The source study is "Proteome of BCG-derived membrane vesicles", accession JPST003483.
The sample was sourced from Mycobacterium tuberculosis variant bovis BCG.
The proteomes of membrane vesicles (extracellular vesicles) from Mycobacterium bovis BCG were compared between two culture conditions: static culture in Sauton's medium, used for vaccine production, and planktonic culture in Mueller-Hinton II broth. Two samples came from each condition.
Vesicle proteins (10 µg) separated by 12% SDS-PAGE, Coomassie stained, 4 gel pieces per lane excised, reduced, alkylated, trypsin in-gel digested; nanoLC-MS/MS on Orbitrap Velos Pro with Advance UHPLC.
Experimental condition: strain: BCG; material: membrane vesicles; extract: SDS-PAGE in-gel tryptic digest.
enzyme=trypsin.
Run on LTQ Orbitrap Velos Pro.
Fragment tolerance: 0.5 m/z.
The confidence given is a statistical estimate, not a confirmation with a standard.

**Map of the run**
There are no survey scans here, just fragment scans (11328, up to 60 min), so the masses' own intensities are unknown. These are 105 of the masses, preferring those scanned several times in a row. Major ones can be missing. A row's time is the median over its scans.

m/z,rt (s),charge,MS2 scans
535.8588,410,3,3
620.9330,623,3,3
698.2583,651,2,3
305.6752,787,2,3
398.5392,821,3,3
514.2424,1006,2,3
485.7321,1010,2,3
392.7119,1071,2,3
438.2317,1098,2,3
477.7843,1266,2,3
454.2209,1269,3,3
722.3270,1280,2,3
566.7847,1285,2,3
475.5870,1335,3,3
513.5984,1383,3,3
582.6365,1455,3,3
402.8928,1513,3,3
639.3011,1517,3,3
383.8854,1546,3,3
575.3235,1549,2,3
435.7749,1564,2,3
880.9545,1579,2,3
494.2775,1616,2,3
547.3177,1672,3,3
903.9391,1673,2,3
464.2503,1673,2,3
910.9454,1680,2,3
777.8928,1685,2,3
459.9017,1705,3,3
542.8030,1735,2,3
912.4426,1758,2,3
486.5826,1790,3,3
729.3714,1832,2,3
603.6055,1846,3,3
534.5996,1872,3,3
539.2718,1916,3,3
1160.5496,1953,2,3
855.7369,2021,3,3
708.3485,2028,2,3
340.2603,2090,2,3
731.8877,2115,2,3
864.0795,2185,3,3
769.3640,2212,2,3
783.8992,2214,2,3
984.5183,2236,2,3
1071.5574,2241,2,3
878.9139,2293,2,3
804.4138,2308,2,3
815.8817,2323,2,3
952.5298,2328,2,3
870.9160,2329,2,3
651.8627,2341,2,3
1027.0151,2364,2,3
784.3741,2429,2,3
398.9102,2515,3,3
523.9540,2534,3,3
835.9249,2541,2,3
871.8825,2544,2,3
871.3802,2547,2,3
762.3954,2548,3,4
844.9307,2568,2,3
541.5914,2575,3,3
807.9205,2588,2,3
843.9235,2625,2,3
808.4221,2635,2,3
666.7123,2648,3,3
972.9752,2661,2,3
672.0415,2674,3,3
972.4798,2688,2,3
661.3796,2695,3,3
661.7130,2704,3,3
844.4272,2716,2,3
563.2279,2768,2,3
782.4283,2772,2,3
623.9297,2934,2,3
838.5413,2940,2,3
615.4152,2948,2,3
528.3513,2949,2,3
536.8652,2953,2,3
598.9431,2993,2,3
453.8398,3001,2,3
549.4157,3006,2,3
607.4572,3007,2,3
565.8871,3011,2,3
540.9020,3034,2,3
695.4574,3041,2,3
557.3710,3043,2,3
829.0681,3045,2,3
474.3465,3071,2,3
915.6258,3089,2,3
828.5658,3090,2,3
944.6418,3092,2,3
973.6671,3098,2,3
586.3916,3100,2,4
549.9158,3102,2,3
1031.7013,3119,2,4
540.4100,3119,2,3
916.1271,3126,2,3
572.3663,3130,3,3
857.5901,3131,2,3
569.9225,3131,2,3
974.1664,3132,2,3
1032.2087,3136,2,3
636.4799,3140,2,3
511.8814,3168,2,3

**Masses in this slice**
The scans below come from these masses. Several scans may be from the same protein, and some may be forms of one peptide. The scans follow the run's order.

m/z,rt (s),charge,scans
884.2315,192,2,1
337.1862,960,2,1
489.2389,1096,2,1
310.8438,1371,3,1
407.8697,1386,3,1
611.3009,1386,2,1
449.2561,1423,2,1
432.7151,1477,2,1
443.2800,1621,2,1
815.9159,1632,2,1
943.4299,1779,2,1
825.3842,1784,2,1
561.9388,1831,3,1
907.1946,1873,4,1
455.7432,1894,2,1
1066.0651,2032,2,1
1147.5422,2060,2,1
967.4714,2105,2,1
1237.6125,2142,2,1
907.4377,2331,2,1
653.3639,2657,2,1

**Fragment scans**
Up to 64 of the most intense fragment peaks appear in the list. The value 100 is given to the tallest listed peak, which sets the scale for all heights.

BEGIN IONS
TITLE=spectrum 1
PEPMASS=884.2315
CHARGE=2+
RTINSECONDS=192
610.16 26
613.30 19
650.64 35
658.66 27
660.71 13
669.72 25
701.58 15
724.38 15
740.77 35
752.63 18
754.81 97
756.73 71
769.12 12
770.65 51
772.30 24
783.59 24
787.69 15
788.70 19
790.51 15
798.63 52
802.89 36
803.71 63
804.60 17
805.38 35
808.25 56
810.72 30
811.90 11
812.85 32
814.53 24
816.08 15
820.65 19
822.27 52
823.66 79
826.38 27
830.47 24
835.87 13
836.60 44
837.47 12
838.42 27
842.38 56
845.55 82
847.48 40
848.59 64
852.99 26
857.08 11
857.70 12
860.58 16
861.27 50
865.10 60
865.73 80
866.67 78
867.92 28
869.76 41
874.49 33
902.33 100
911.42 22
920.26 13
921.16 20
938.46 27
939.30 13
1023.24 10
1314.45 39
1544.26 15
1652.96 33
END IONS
Identified fragments: nothing assigned
Assignment: unknown

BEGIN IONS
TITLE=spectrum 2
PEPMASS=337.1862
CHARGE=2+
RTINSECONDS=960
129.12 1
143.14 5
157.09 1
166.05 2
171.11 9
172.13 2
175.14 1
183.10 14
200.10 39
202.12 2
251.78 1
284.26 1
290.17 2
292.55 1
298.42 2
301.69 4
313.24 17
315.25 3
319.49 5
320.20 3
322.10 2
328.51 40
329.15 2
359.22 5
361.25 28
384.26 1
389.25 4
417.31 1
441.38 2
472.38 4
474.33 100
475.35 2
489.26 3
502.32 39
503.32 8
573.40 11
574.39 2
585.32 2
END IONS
Identified fragments: nothing assigned
Assignment: no peptide assigned

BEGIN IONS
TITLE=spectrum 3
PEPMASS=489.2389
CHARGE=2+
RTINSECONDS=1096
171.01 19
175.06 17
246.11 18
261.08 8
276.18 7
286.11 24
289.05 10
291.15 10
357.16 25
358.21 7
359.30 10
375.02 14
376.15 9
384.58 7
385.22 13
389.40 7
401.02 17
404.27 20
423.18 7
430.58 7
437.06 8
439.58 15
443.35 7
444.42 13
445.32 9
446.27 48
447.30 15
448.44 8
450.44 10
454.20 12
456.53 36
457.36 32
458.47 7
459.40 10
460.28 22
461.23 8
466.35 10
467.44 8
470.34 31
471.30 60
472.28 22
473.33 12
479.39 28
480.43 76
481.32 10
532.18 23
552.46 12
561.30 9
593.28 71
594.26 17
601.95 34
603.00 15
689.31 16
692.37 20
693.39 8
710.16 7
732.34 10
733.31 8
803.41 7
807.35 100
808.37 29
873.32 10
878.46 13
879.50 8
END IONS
Identified fragments: 171.01 b2 | 175.06 y1 | 246.11 y2 | 286.11 b3 | 357.16 y3-H2O or a4 | 375.02 y3 | 385.22 b4 | 404.27 y7++ | 446.27 y4 | 447.30 y4 iso1 | 480.43 prec-H2O++ | 532.18 b5 | 593.28 y5 | 594.26 y5 iso1 | 692.37 y6 | 693.39 y6 iso1 | 732.34 b7 | 803.41 b8 | 807.35 y7 | 808.37 y7 iso1 | 878.46 y8 | 879.50 y8 iso1
Assignment: VADVM(+15.99)AEAR (0.99)
From: IrpA (CAB90_03675, A0A2I7WC86)

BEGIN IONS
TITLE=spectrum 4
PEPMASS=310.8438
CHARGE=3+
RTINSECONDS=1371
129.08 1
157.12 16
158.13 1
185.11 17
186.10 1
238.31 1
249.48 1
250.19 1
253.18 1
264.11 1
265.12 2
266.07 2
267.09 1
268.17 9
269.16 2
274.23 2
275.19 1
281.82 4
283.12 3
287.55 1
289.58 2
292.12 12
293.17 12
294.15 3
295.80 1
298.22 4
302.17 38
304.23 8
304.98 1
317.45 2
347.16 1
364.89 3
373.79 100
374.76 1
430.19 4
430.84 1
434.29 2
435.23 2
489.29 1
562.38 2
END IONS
Identified fragments: 157.12 a2 or y1-H2O | 185.11 b2 or b4++ | 281.82 y4++ | 298.22 b3 | 364.89 y6-H2O++ | 373.79 y6++ | 430.19 y7++
Assignment: ALLASYHR (0.99)
From: Enoyl-CoA hydratase (echA16, A0A5R1Z6C3)

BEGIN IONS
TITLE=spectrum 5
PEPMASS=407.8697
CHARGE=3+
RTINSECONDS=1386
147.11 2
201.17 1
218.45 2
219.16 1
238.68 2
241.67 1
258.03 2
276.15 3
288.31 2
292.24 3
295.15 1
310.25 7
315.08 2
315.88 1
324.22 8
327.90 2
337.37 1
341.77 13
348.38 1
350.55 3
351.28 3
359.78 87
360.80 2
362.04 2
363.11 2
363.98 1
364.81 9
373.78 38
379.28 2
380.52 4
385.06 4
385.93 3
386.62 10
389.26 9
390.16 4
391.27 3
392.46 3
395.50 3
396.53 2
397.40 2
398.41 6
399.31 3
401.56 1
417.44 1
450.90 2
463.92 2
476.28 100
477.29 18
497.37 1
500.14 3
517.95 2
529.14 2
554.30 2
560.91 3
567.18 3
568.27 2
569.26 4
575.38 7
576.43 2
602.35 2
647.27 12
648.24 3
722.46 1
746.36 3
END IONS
Identified fragments: 276.15 y2 | 288.31 y5++ | 324.22 b6++ | 364.81 b7-H2O++ | 373.78 b7++ | 389.26 y3 | 476.28 y4 | 477.29 y4 iso1 | 500.14 b5 | 560.91 y10++ | 575.38 y5 | 576.43 y5 iso1 | 647.27 b6 | 648.24 b6 iso1 | 746.36 b7
Assignment: TGHGM(+15.99)FVSIEK (0.99)
From: Probable lipoprotein LpqJ (lpqJ, O06295)

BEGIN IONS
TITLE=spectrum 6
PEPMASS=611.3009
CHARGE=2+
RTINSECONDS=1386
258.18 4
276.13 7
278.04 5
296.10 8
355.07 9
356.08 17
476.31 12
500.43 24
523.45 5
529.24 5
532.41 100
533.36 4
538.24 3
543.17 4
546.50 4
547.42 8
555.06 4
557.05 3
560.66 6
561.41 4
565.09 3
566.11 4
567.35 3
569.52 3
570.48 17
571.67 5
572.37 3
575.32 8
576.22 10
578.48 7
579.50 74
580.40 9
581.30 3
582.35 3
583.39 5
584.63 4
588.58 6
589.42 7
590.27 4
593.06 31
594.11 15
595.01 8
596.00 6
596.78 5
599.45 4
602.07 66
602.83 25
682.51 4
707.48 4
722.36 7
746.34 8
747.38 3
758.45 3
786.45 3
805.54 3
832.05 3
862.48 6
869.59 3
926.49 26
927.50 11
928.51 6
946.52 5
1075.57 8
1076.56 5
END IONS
The same neutral mass as scan 5, in a different charge state and at about the same time. Shared peaks include that scan's b7, y2, y4 and y5.
Identified fragments: 258.18 y2-H2O | 276.13 y2 | 278.04 b3-H2O | 296.10 b3 | 476.31 y4 | 532.41 y9++ | 575.32 y5 | 602.07 prec-H2O++ | 722.36 y6 | 746.34 b7 | 747.38 b7 iso1 | 926.49 y8 | 927.50 y8 iso1 | 946.52 b9 | 1075.57 b10 | 1076.56 b10 iso1
Assignment: TGHGM(+15.99)FVSIEK (0.99)
From: Probable lipoprotein LpqJ (lpqJ, O06295)

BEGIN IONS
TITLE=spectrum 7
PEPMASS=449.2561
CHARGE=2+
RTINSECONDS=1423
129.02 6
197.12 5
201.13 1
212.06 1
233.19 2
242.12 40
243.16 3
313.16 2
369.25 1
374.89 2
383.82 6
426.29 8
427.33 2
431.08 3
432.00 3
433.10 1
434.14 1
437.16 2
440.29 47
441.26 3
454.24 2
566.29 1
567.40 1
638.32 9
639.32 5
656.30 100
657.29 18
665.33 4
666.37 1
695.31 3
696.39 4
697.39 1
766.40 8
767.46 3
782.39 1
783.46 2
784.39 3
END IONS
Identified fragments: nothing assigned
Assignment: unknown

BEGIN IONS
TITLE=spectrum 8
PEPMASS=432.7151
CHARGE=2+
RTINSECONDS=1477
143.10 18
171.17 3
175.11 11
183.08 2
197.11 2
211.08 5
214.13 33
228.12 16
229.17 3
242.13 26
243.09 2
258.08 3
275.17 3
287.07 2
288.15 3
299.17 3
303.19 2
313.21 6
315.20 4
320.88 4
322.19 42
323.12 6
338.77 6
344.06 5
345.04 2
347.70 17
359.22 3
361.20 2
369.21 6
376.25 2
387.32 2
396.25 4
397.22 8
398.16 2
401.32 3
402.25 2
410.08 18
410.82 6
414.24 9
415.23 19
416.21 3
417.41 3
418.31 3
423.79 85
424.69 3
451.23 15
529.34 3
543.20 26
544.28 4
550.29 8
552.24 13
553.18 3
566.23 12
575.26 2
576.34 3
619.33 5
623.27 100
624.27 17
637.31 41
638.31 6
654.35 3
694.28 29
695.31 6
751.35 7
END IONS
Identified fragments: nothing assigned
Assignment: unidentified

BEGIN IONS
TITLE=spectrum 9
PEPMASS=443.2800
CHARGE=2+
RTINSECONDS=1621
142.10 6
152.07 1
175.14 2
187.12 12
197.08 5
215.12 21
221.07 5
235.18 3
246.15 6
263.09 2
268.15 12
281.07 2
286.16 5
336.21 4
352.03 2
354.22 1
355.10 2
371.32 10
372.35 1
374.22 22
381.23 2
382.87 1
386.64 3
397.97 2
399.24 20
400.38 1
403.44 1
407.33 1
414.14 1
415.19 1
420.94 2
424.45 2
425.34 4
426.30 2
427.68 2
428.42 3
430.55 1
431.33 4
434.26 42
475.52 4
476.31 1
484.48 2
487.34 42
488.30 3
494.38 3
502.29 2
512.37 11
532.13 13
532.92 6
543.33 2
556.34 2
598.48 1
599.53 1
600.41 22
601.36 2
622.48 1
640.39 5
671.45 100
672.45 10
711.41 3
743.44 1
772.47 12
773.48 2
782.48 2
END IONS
Identified fragments: 175.14 y1 | 187.12 a2 | 197.08 b2-H2O | 215.12 b2 | 246.15 y2 | 268.15 b3-H2O | 286.16 b3 | 336.21 y6++ | 371.32 a4 | 374.22 y3 | 381.23 b4-H2O | 399.24 b4 | 400.38 b4 iso1 | 434.26 prec-H2O++ | 487.34 y4 | 488.30 y4 iso1 | 494.38 b5-H2O | 512.37 b5 | 600.41 y5 | 601.36 y5 iso1 | 640.39 b6 | 671.45 y6 | 672.45 y6 iso1 | 711.41 b7 | 772.47 y7 | 773.48 y7 iso1
Assignment: ITALLQAR (0.99)
From: DUF1365 domain-containing protein (CAB90_00509, A0A2I7W3L3)

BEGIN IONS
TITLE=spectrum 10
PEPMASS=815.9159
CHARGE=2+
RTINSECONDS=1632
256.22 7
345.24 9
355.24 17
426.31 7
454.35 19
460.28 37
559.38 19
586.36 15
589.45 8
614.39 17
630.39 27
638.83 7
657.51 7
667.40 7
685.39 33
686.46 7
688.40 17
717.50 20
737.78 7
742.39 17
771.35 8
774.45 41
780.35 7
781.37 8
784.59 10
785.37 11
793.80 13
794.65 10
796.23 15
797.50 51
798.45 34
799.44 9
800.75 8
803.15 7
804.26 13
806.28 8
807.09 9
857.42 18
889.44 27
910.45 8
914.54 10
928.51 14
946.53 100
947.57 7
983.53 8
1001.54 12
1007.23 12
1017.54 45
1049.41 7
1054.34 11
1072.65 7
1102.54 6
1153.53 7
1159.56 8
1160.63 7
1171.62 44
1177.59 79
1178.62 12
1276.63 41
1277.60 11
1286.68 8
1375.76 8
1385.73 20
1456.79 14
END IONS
Identified fragments: 256.22 b3 | 345.24 y3 | 355.24 b4 | 426.31 a5 | 454.35 b5 | 460.28 y4 | 559.38 y5 | 586.36 a6 | 589.45 y12++ | 614.39 b6 | 630.39 y6 | 638.83 y13++ | 657.51 a7 | 667.40 b7-H2O | 685.39 b7 | 686.46 b7 iso1 | 688.40 y14++ | 717.50 y7 | 737.78 y15++ | 742.39 b8 | 774.45 y8 | 807.09 prec-H2O++ | 857.42 b9 | 889.44 y9 | 914.54 b10 | 928.51 y10-H2O | 946.53 y10 | 947.57 y10 iso1 | 983.53 b11-H2O | 1001.54 b11 | 1017.54 y11 | 1072.65 b12 | 1153.53 b13-H2O | 1159.56 y12-H2O | 1171.62 b13 | 1177.59 y12 | 1178.62 y12 iso1 | 1276.63 y13 | 1277.60 y13 iso1 | 1286.68 b14 | 1375.76 y14 | 1385.73 b15 | 1456.79 b16
Assignment: GVVVVC(+57.02)AGDGSAVDVAR (0.99)
From: TlpA family protein disulfide reductase (DSJ38_00645, A0AB73YFD8)

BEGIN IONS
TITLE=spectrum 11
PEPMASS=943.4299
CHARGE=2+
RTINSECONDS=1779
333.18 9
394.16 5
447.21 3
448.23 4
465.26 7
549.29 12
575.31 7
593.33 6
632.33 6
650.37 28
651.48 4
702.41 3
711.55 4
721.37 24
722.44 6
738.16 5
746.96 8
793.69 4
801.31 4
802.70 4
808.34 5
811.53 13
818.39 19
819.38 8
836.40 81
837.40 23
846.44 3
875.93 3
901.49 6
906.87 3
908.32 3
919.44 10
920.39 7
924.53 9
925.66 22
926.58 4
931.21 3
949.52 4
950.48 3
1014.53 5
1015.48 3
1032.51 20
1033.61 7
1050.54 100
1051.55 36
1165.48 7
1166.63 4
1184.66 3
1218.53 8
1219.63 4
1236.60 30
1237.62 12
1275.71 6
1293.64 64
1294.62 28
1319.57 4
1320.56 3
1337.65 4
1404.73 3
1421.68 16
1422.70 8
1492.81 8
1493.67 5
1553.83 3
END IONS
Identified fragments: 333.18 y3 | 394.16 b3 | 447.21 b4-H2O | 448.23 y4 | 465.26 b4 | 549.29 y5 | 575.31 b5-H2O | 593.33 b5 | 650.37 y6 or b6 | 711.55 y13++ | 721.37 y7 | 722.44 y7 iso1 | 746.96 y14++ | 808.34 a7 | 811.53 y15++ | 818.39 b7-H2O | 836.40 y8 or b7 | 919.44 b8-H2O | 949.52 y9 | 950.48 y9 iso1 | 1032.51 b9-H2O or y10-H2O | 1050.54 y10 | 1051.55 y10 iso1 | 1165.48 b10 | 1166.63 b10 iso1 | 1236.60 y11 or b11 | 1275.71 y12-H2O | 1293.64 y12 | 1294.62 y12 iso1 | 1319.57 b12-H2O | 1337.65 b12 | 1404.73 y13-NH3 | 1421.68 y13 | 1422.70 y13 iso1 | 1492.81 y14 | 1493.67 y14 iso1 | 1553.83 b14
Assignment: TYEAQGWTIDATTDGTR (0.99)
From: Probable lipoprotein LpqJ (lpqJ, O06295)

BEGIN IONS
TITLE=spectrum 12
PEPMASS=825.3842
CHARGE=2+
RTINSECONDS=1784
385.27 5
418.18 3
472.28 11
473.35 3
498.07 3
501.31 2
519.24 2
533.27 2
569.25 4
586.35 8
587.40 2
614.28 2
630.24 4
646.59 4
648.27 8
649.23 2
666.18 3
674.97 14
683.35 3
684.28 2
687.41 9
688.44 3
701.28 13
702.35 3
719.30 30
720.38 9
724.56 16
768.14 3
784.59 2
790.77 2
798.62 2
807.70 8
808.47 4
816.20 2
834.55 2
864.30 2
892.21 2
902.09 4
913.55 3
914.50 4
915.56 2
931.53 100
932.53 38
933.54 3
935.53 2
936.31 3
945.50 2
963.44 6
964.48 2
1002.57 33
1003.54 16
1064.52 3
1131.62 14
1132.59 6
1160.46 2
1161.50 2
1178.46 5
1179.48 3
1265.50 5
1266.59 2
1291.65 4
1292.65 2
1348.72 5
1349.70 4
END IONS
Identified fragments: 385.27 y3 | 472.28 y4 | 473.35 y4 iso1 | 501.31 b5-H2O | 519.24 b5 | 569.25 y5-NH3 | 586.35 y5 | 587.40 y5 iso1 | 630.24 b6-H2O | 648.27 b6 | 649.23 b6 iso1 | 674.97 y12++ | 687.41 y6 | 688.44 y6 iso1 | 701.28 b7-H2O | 702.35 b7-H2O iso1 | 719.30 b7 | 720.38 b7 iso1 | 724.56 y13++ | 834.55 y7 | 913.55 y8-H2O | 914.50 y8-NH3 | 915.56 y8-NH3 iso1 | 931.53 y8 | 932.53 y8 iso1 | 945.50 b9-H2O | 963.44 b9 | 964.48 b9 iso1 | 1002.57 y9 | 1003.54 y9 iso1 | 1064.52 b10 | 1131.62 y10 | 1132.59 y10 iso1 | 1160.46 b11-H2O | 1178.46 b11 | 1179.48 b11 iso1 | 1265.50 b12 | 1266.59 b12 iso1 | 1291.65 y11 | 1292.65 y11 iso1 | 1348.72 y12 | 1349.70 y12 iso1
Assignment: DSVGC(+57.02)EAPFTNSPLR (0.99)
From: Probable lipoprotein LpqJ (lpqJ, O06295)

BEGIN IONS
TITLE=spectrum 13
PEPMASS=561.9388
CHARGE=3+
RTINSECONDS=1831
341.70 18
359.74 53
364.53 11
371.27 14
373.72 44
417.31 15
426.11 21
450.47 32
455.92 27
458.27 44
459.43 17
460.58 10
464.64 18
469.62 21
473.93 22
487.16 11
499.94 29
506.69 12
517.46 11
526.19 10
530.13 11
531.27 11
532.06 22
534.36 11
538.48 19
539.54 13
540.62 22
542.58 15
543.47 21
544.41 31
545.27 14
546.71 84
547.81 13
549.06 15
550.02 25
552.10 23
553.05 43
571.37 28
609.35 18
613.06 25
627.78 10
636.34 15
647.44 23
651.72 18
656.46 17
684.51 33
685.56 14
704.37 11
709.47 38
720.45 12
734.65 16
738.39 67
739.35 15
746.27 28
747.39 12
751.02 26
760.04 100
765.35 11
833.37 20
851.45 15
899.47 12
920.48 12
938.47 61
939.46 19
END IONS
Relative to scan 5, the neutral mass is about 462.21 Da heavier. The peaks in common include scan 5's b7 and b7++. Moved by the same mass: that scan's y2 to 738.39 (y6 here), y3 to 851.45 (y7 here), y4 to 938.47 (y8 here).
Identified fragments: 373.72 b7++ | 417.31 b8++ or y7-H2O++ | 473.93 b9++ | 538.48 b10++ | 609.35 y5 | 651.72 b12++ | 709.47 b13++ | 738.39 y6 | 739.35 y6 iso1 | 746.27 b7 | 747.39 b7 iso1 | 760.04 b14++ | 833.37 b8 | 851.45 y7 | 938.47 y8 | 939.46 y8 iso1
Assignment: TGHGM(+15.99)FVSIEKVDTF (0.99)
From: Probable lipoprotein LpqJ (lpqJ, O06295)

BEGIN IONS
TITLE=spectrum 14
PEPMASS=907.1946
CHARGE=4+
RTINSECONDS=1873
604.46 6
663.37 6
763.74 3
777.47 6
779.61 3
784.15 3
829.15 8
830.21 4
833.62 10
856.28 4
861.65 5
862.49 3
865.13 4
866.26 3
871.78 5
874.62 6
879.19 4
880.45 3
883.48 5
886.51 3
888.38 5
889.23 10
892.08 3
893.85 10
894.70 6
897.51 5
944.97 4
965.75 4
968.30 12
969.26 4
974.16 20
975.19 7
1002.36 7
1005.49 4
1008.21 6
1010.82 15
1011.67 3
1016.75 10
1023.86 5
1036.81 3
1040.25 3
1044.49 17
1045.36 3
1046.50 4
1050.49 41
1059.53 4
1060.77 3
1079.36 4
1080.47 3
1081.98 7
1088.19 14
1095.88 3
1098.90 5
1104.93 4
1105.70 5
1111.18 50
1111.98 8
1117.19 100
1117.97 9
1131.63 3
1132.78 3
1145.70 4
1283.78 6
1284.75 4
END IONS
Identified fragments: 893.85 y17-H2O++ or y17-NH3++ | 968.30 b18++ | 974.16 y28+++ or y19++ | 1010.82 y29-H2O+++ or y29-NH3+++ | 1016.75 y29+++ | 1044.49 y30-H2O+++ or y30-NH3+++ | 1050.49 y30+++ | 1059.53 y11 | 1088.19 y31+++ | 1117.19 y32+++ or b32+++
Assignment: YLSLTQSNADEDKLVGSIHPSM(+15.99)YPTGTVDVGGTR picked at isotope +1 (0.80); or none of these (0.20)
From: DUF4245 domain-containing protein (DKC2_1173, A0A655DCL1), if the peptide is right

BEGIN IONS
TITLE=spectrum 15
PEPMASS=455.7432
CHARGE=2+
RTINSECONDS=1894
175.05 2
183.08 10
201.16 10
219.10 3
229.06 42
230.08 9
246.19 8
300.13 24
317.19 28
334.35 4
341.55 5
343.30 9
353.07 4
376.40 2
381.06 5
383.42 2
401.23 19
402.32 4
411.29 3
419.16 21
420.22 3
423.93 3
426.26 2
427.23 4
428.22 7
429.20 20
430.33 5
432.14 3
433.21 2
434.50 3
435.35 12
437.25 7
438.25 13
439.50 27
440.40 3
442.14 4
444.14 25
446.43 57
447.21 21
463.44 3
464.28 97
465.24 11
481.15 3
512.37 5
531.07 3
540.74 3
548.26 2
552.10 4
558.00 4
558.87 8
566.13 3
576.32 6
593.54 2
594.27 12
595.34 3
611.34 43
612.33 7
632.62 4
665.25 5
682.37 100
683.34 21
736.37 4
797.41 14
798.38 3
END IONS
Identified fragments: 175.05 y1 | 201.16 a2 | 229.06 b2 | 246.19 y2 | 300.13 b3 | 317.19 y3 | 429.20 b4-H2O | 430.33 b4-H2O iso1 | 446.43 prec-H2O++ | 464.28 y4 | 465.24 y4 iso1 | 576.32 b5-H2O | 594.27 b5 | 595.34 b5 iso1 | 611.34 y5 | 612.33 y5 iso1 | 682.37 y6 | 683.34 y6 iso1 | 736.37 b7 | 797.41 y7 | 798.38 y7 iso1
Assignment: LDAFFAAR (0.99)
From: DUF1365 domain-containing protein (CAB90_00509, A0A2I7W3L3)

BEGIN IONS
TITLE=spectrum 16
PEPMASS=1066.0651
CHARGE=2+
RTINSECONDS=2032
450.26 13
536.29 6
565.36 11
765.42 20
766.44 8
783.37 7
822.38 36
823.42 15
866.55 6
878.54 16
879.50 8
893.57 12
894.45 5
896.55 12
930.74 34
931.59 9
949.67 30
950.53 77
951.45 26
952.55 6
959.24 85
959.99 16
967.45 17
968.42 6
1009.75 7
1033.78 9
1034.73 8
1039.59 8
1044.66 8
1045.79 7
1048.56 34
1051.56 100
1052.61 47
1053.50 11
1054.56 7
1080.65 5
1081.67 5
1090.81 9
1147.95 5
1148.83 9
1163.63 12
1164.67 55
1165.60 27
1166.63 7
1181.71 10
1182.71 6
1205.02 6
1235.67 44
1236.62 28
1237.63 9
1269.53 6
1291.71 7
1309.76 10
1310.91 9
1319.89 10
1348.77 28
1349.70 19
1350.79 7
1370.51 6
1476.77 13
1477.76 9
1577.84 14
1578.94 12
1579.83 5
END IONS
Identified fragments: 450.26 y3 | 536.29 b7-H2O | 565.36 y4 | 765.42 y6 or b9-H2O | 783.37 b9 | 822.38 y7 | 823.42 y7 iso1 | 878.54 b10-H2O | 893.57 y8 | 894.45 y8 iso1 | 896.55 b10 | 930.74 y19++ | 950.53 y9 | 951.45 y9 iso1 | 959.24 y20++ | 967.45 b11 | 968.42 b11 iso1 | 1009.75 y21++ | 1051.56 y10 | 1052.61 y10 iso1 | 1080.65 b12 | 1163.63 b13-H2O | 1164.67 y11 | 1165.60 y11 iso1 | 1181.71 b13 | 1182.71 b13 iso1 | 1235.67 y12 | 1236.62 y12 iso1 | 1291.71 b15-H2O | 1309.76 b15 | 1310.91 b15 iso1 | 1348.77 y13 | 1476.77 y14 | 1477.76 y14 iso1 | 1577.84 y15 | 1578.94 y15 iso1
Assignment: LTGPGGATQLAITGAGSIDQFR (0.99)
From: DUF4245 domain-containing protein (DKC2_1173, A0A655DCL1)

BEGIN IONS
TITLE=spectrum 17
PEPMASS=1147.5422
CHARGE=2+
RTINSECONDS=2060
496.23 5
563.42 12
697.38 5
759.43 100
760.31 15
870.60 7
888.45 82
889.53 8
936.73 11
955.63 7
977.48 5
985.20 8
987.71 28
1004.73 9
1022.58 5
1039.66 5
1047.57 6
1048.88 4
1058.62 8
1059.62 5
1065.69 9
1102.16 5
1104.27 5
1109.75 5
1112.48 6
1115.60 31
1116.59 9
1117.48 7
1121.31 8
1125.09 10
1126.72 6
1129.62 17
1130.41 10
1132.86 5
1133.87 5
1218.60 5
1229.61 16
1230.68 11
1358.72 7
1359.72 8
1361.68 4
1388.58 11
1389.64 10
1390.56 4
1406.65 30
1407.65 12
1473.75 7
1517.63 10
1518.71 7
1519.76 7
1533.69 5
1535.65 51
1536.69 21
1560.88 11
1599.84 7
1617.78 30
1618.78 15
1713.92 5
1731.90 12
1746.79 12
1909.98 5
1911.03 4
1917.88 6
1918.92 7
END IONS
Identified fragments: 563.42 y4 | 759.43 y6 | 760.31 y6 iso1 | 870.60 y7-H2O | 888.45 y7 | 889.53 y7 iso1 | 955.63 y17++ | 987.71 y8 | 1047.57 b9-H2O | 1058.62 y9 | 1059.62 y9 iso1 | 1115.60 y10 | 1116.59 y10 iso1 | 1218.60 b11-H2O | 1229.61 y11 | 1230.68 y11 iso1 | 1358.72 y12 | 1388.58 b13-H2O | 1406.65 b13 | 1407.65 b13 iso1 | 1473.75 y13 | 1517.63 b14-H2O | 1535.65 b14 | 1536.69 b14 iso1 | 1560.88 y14 | 1599.84 y15-H2O | 1617.78 y15 | 1618.78 y15 iso1 | 1713.92 b16-H2O | 1731.90 b16 | 1746.79 y16 | 1909.98 y17 | 1911.03 y17 iso1 | 1917.88 b17 | 1918.92 b17 iso1
Assignment: WVVYEGSDENGAVEPVWTTR (0.99)
From: DUF4245 domain-containing protein (DKC2_1173, A0A655DCL1)

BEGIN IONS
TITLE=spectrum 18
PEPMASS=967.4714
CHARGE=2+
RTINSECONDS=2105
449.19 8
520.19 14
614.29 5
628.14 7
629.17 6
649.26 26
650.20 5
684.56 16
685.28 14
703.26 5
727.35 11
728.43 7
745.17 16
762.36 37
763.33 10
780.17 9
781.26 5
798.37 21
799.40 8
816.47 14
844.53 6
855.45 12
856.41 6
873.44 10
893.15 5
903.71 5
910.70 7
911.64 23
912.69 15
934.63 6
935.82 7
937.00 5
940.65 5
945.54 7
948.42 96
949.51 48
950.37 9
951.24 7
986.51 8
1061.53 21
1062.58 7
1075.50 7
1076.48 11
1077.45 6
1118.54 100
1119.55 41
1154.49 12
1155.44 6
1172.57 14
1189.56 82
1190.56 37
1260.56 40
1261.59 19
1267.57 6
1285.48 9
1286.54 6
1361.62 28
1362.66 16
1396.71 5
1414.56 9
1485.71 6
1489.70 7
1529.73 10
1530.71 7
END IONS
Identified fragments: 449.19 y4 | 520.19 y5 | 649.26 y6 | 650.20 y6 iso1 | 727.35 b7-H2O | 762.36 y7 | 763.33 y7 iso1 | 798.37 b8-H2O | 816.47 b8 | 873.44 b9 | 948.42 y8 | 949.51 y8 iso1 | 986.51 b10 | 1061.53 y9 | 1062.58 y9 iso1 | 1118.54 y10 | 1119.55 y10 iso1 | 1154.49 b11-H2O | 1172.57 b11 or y11-NH3 | 1189.56 y11 | 1190.56 y11 iso1 | 1260.56 y12 | 1261.59 y12 iso1 | 1267.57 b12-H2O | 1285.48 b12 | 1286.54 b12 iso1 | 1361.62 y13 | 1362.66 y13 iso1 | 1396.71 b13-H2O | 1414.56 b13 | 1485.71 b14 | 1489.70 y14
Assignment: IDESQTAAGLWLEAC(+57.02)AAK (0.99)
From: Enoyl-CoA hydratase (echA16, A0A5R1Z6C3)

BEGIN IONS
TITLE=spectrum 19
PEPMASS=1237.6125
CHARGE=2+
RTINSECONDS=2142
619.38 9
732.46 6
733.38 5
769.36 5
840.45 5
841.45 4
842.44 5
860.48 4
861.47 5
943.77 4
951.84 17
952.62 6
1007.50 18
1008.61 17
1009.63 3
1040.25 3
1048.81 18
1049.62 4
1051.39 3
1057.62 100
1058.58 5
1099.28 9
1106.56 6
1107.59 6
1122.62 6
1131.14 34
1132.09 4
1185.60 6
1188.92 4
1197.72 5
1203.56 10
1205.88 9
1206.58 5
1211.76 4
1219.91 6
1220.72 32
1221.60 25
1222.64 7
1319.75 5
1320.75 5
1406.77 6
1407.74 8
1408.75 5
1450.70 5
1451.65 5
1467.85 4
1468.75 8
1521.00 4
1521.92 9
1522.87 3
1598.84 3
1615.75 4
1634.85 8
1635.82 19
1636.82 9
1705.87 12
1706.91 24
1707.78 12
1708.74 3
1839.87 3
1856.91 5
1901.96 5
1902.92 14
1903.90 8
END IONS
Identified fragments: 619.38 y5 | 732.46 y6 | 769.36 b7 | 840.45 b8 | 841.45 b8 iso1 | 842.44 y7-H2O | 860.48 y7 | 951.84 y17++ | 1007.50 y8 | 1051.39 b10-NH3 | 1106.56 y9 | 1203.56 y10-NH3 | 1220.72 y10 | 1221.60 y10 iso1 | 1319.75 y11 | 1320.75 y11 iso1 | 1406.77 y12 | 1450.70 b14-NH3 | 1451.65 b14-NH3 iso1 | 1634.85 y14 | 1705.87 y15 | 1901.96 y17
Assignment: DVM(+15.99)PNPVANNSVNVFQIEEITK (0.99)
From: Cytochrome c oxidase subunit 2 (ctaC, P9WP69)

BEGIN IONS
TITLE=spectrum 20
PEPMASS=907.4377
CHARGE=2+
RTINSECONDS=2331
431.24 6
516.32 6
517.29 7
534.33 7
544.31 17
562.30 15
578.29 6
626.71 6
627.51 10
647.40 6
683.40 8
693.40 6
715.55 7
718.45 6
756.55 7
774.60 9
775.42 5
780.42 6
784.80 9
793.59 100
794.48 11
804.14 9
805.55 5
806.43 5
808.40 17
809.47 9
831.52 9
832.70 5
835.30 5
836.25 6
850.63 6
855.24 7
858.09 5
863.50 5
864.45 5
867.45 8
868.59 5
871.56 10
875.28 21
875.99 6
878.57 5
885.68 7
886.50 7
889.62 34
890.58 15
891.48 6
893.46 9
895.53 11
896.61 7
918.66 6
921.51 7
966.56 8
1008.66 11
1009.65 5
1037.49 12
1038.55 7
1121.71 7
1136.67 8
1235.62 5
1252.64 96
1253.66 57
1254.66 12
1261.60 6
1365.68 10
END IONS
Identified fragments: 534.33 a5 | 544.31 b5-H2O | 562.30 b5 | 578.29 y4 | 683.40 y11++ | 693.40 y5 | 774.60 y13-H2O++ | 806.43 b7 | 808.40 y6 | 809.47 y6 iso1 | 893.46 b8 | 921.51 y7 | 1008.66 y8 | 1009.65 y8 iso1 | 1121.71 b10 | 1235.62 y10-NH3 | 1252.64 y10 | 1253.66 y10 iso1 | 1365.68 y11
Assignment: FTAELPFSLDDFQQR (0.99)
From: Probable helicase HelY (helY, P9WMR1)

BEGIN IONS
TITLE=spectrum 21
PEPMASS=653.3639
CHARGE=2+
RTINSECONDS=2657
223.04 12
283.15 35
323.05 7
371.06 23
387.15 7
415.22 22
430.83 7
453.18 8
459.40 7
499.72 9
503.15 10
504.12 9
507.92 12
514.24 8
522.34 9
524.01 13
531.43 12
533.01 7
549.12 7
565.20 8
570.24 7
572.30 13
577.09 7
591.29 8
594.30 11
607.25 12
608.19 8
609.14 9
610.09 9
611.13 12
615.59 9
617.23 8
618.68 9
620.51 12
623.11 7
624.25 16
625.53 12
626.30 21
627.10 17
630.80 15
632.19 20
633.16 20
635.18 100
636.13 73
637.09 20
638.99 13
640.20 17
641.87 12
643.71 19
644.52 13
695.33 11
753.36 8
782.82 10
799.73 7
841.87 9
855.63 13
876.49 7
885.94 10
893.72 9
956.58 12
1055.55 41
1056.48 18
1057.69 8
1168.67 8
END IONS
Identified fragments: nothing assigned
Assignment: unknown

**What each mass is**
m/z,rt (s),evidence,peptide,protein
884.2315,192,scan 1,unknown,-
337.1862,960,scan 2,unknown,-
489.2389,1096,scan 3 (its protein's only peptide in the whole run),VADVM(+15.99)AEAR,IrpA (A0A2I7WC86) (rests on one peptide)
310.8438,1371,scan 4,ALLASYHR,echA16
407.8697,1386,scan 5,TGHGM(+15.99)FVSIEK,lpqJ
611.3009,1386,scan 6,TGHGM(+15.99)FVSIEK,lpqJ
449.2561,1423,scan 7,unknown,-
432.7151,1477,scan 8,unknown,-
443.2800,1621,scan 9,ITALLQAR,DUF1365 domain-containing protein (A0A2I7W3L3)
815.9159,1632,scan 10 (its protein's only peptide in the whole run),GVVVVC(+57.02)AGDGSAVDVAR,TlpA family protein disulfide reductase (A0AB73YFD8) (rests on one peptide)
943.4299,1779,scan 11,TYEAQGWTIDATTDGTR,lpqJ
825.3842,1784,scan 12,DSVGC(+57.02)EAPFTNSPLR,lpqJ
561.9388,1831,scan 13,TGHGM(+15.99)FVSIEKVDTF,lpqJ
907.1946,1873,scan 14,YLSLTQSNADEDKLVGSIHPSM(+15.99)YPTGTVDVGGTR picked at isotope +1 (uncertain),"DUF4245 domain-containing protein (A0A655DCL1), if the peptide is right"
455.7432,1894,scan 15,LDAFFAAR,DUF1365 domain-containing protein (A0A2I7W3L3)
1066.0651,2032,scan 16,LTGPGGATQLAITGAGSIDQFR,DUF4245 domain-containing protein (A0A655DCL1)
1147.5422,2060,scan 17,WVVYEGSDENGAVEPVWTTR,DUF4245 domain-containing protein (A0A655DCL1)
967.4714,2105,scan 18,IDESQTAAGLWLEAC(+57.02)AAK,echA16
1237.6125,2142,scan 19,DVM(+15.99)PNPVANNSVNVFQIEEITK,ctaC
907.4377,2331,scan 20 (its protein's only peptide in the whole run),FTAELPFSLDDFQQR,helY (rests on one peptide)
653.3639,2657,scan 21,unknown,-

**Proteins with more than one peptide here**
- Scans 4 and 18: 2 peptides of Enoyl-CoA hydratase (echA16, A0A5R1Z6C3). These scans cover residues 199-224 of its 249 residues.
- Scans 5, 6, 11, 12 and 13: 4 peptides of Probable lipoprotein LpqJ (lpqJ, O06295). These scans cover residues 101-115, 150-166 and 172-186 of its 186 residues.
- Scans 9 and 15: 2 peptides of DUF1365 domain-containing protein (CAB90_00509, A0A2I7W3L3). These scans cover residues 76-83 and 92-99 of its 243 residues.
- Scans 16 and 17: 2 peptides of DUF4245 domain-containing protein (DKC2_1173, A0A655DCL1). These scans cover residues 259-300 of its 315 residues. Scan 14 may belong here too.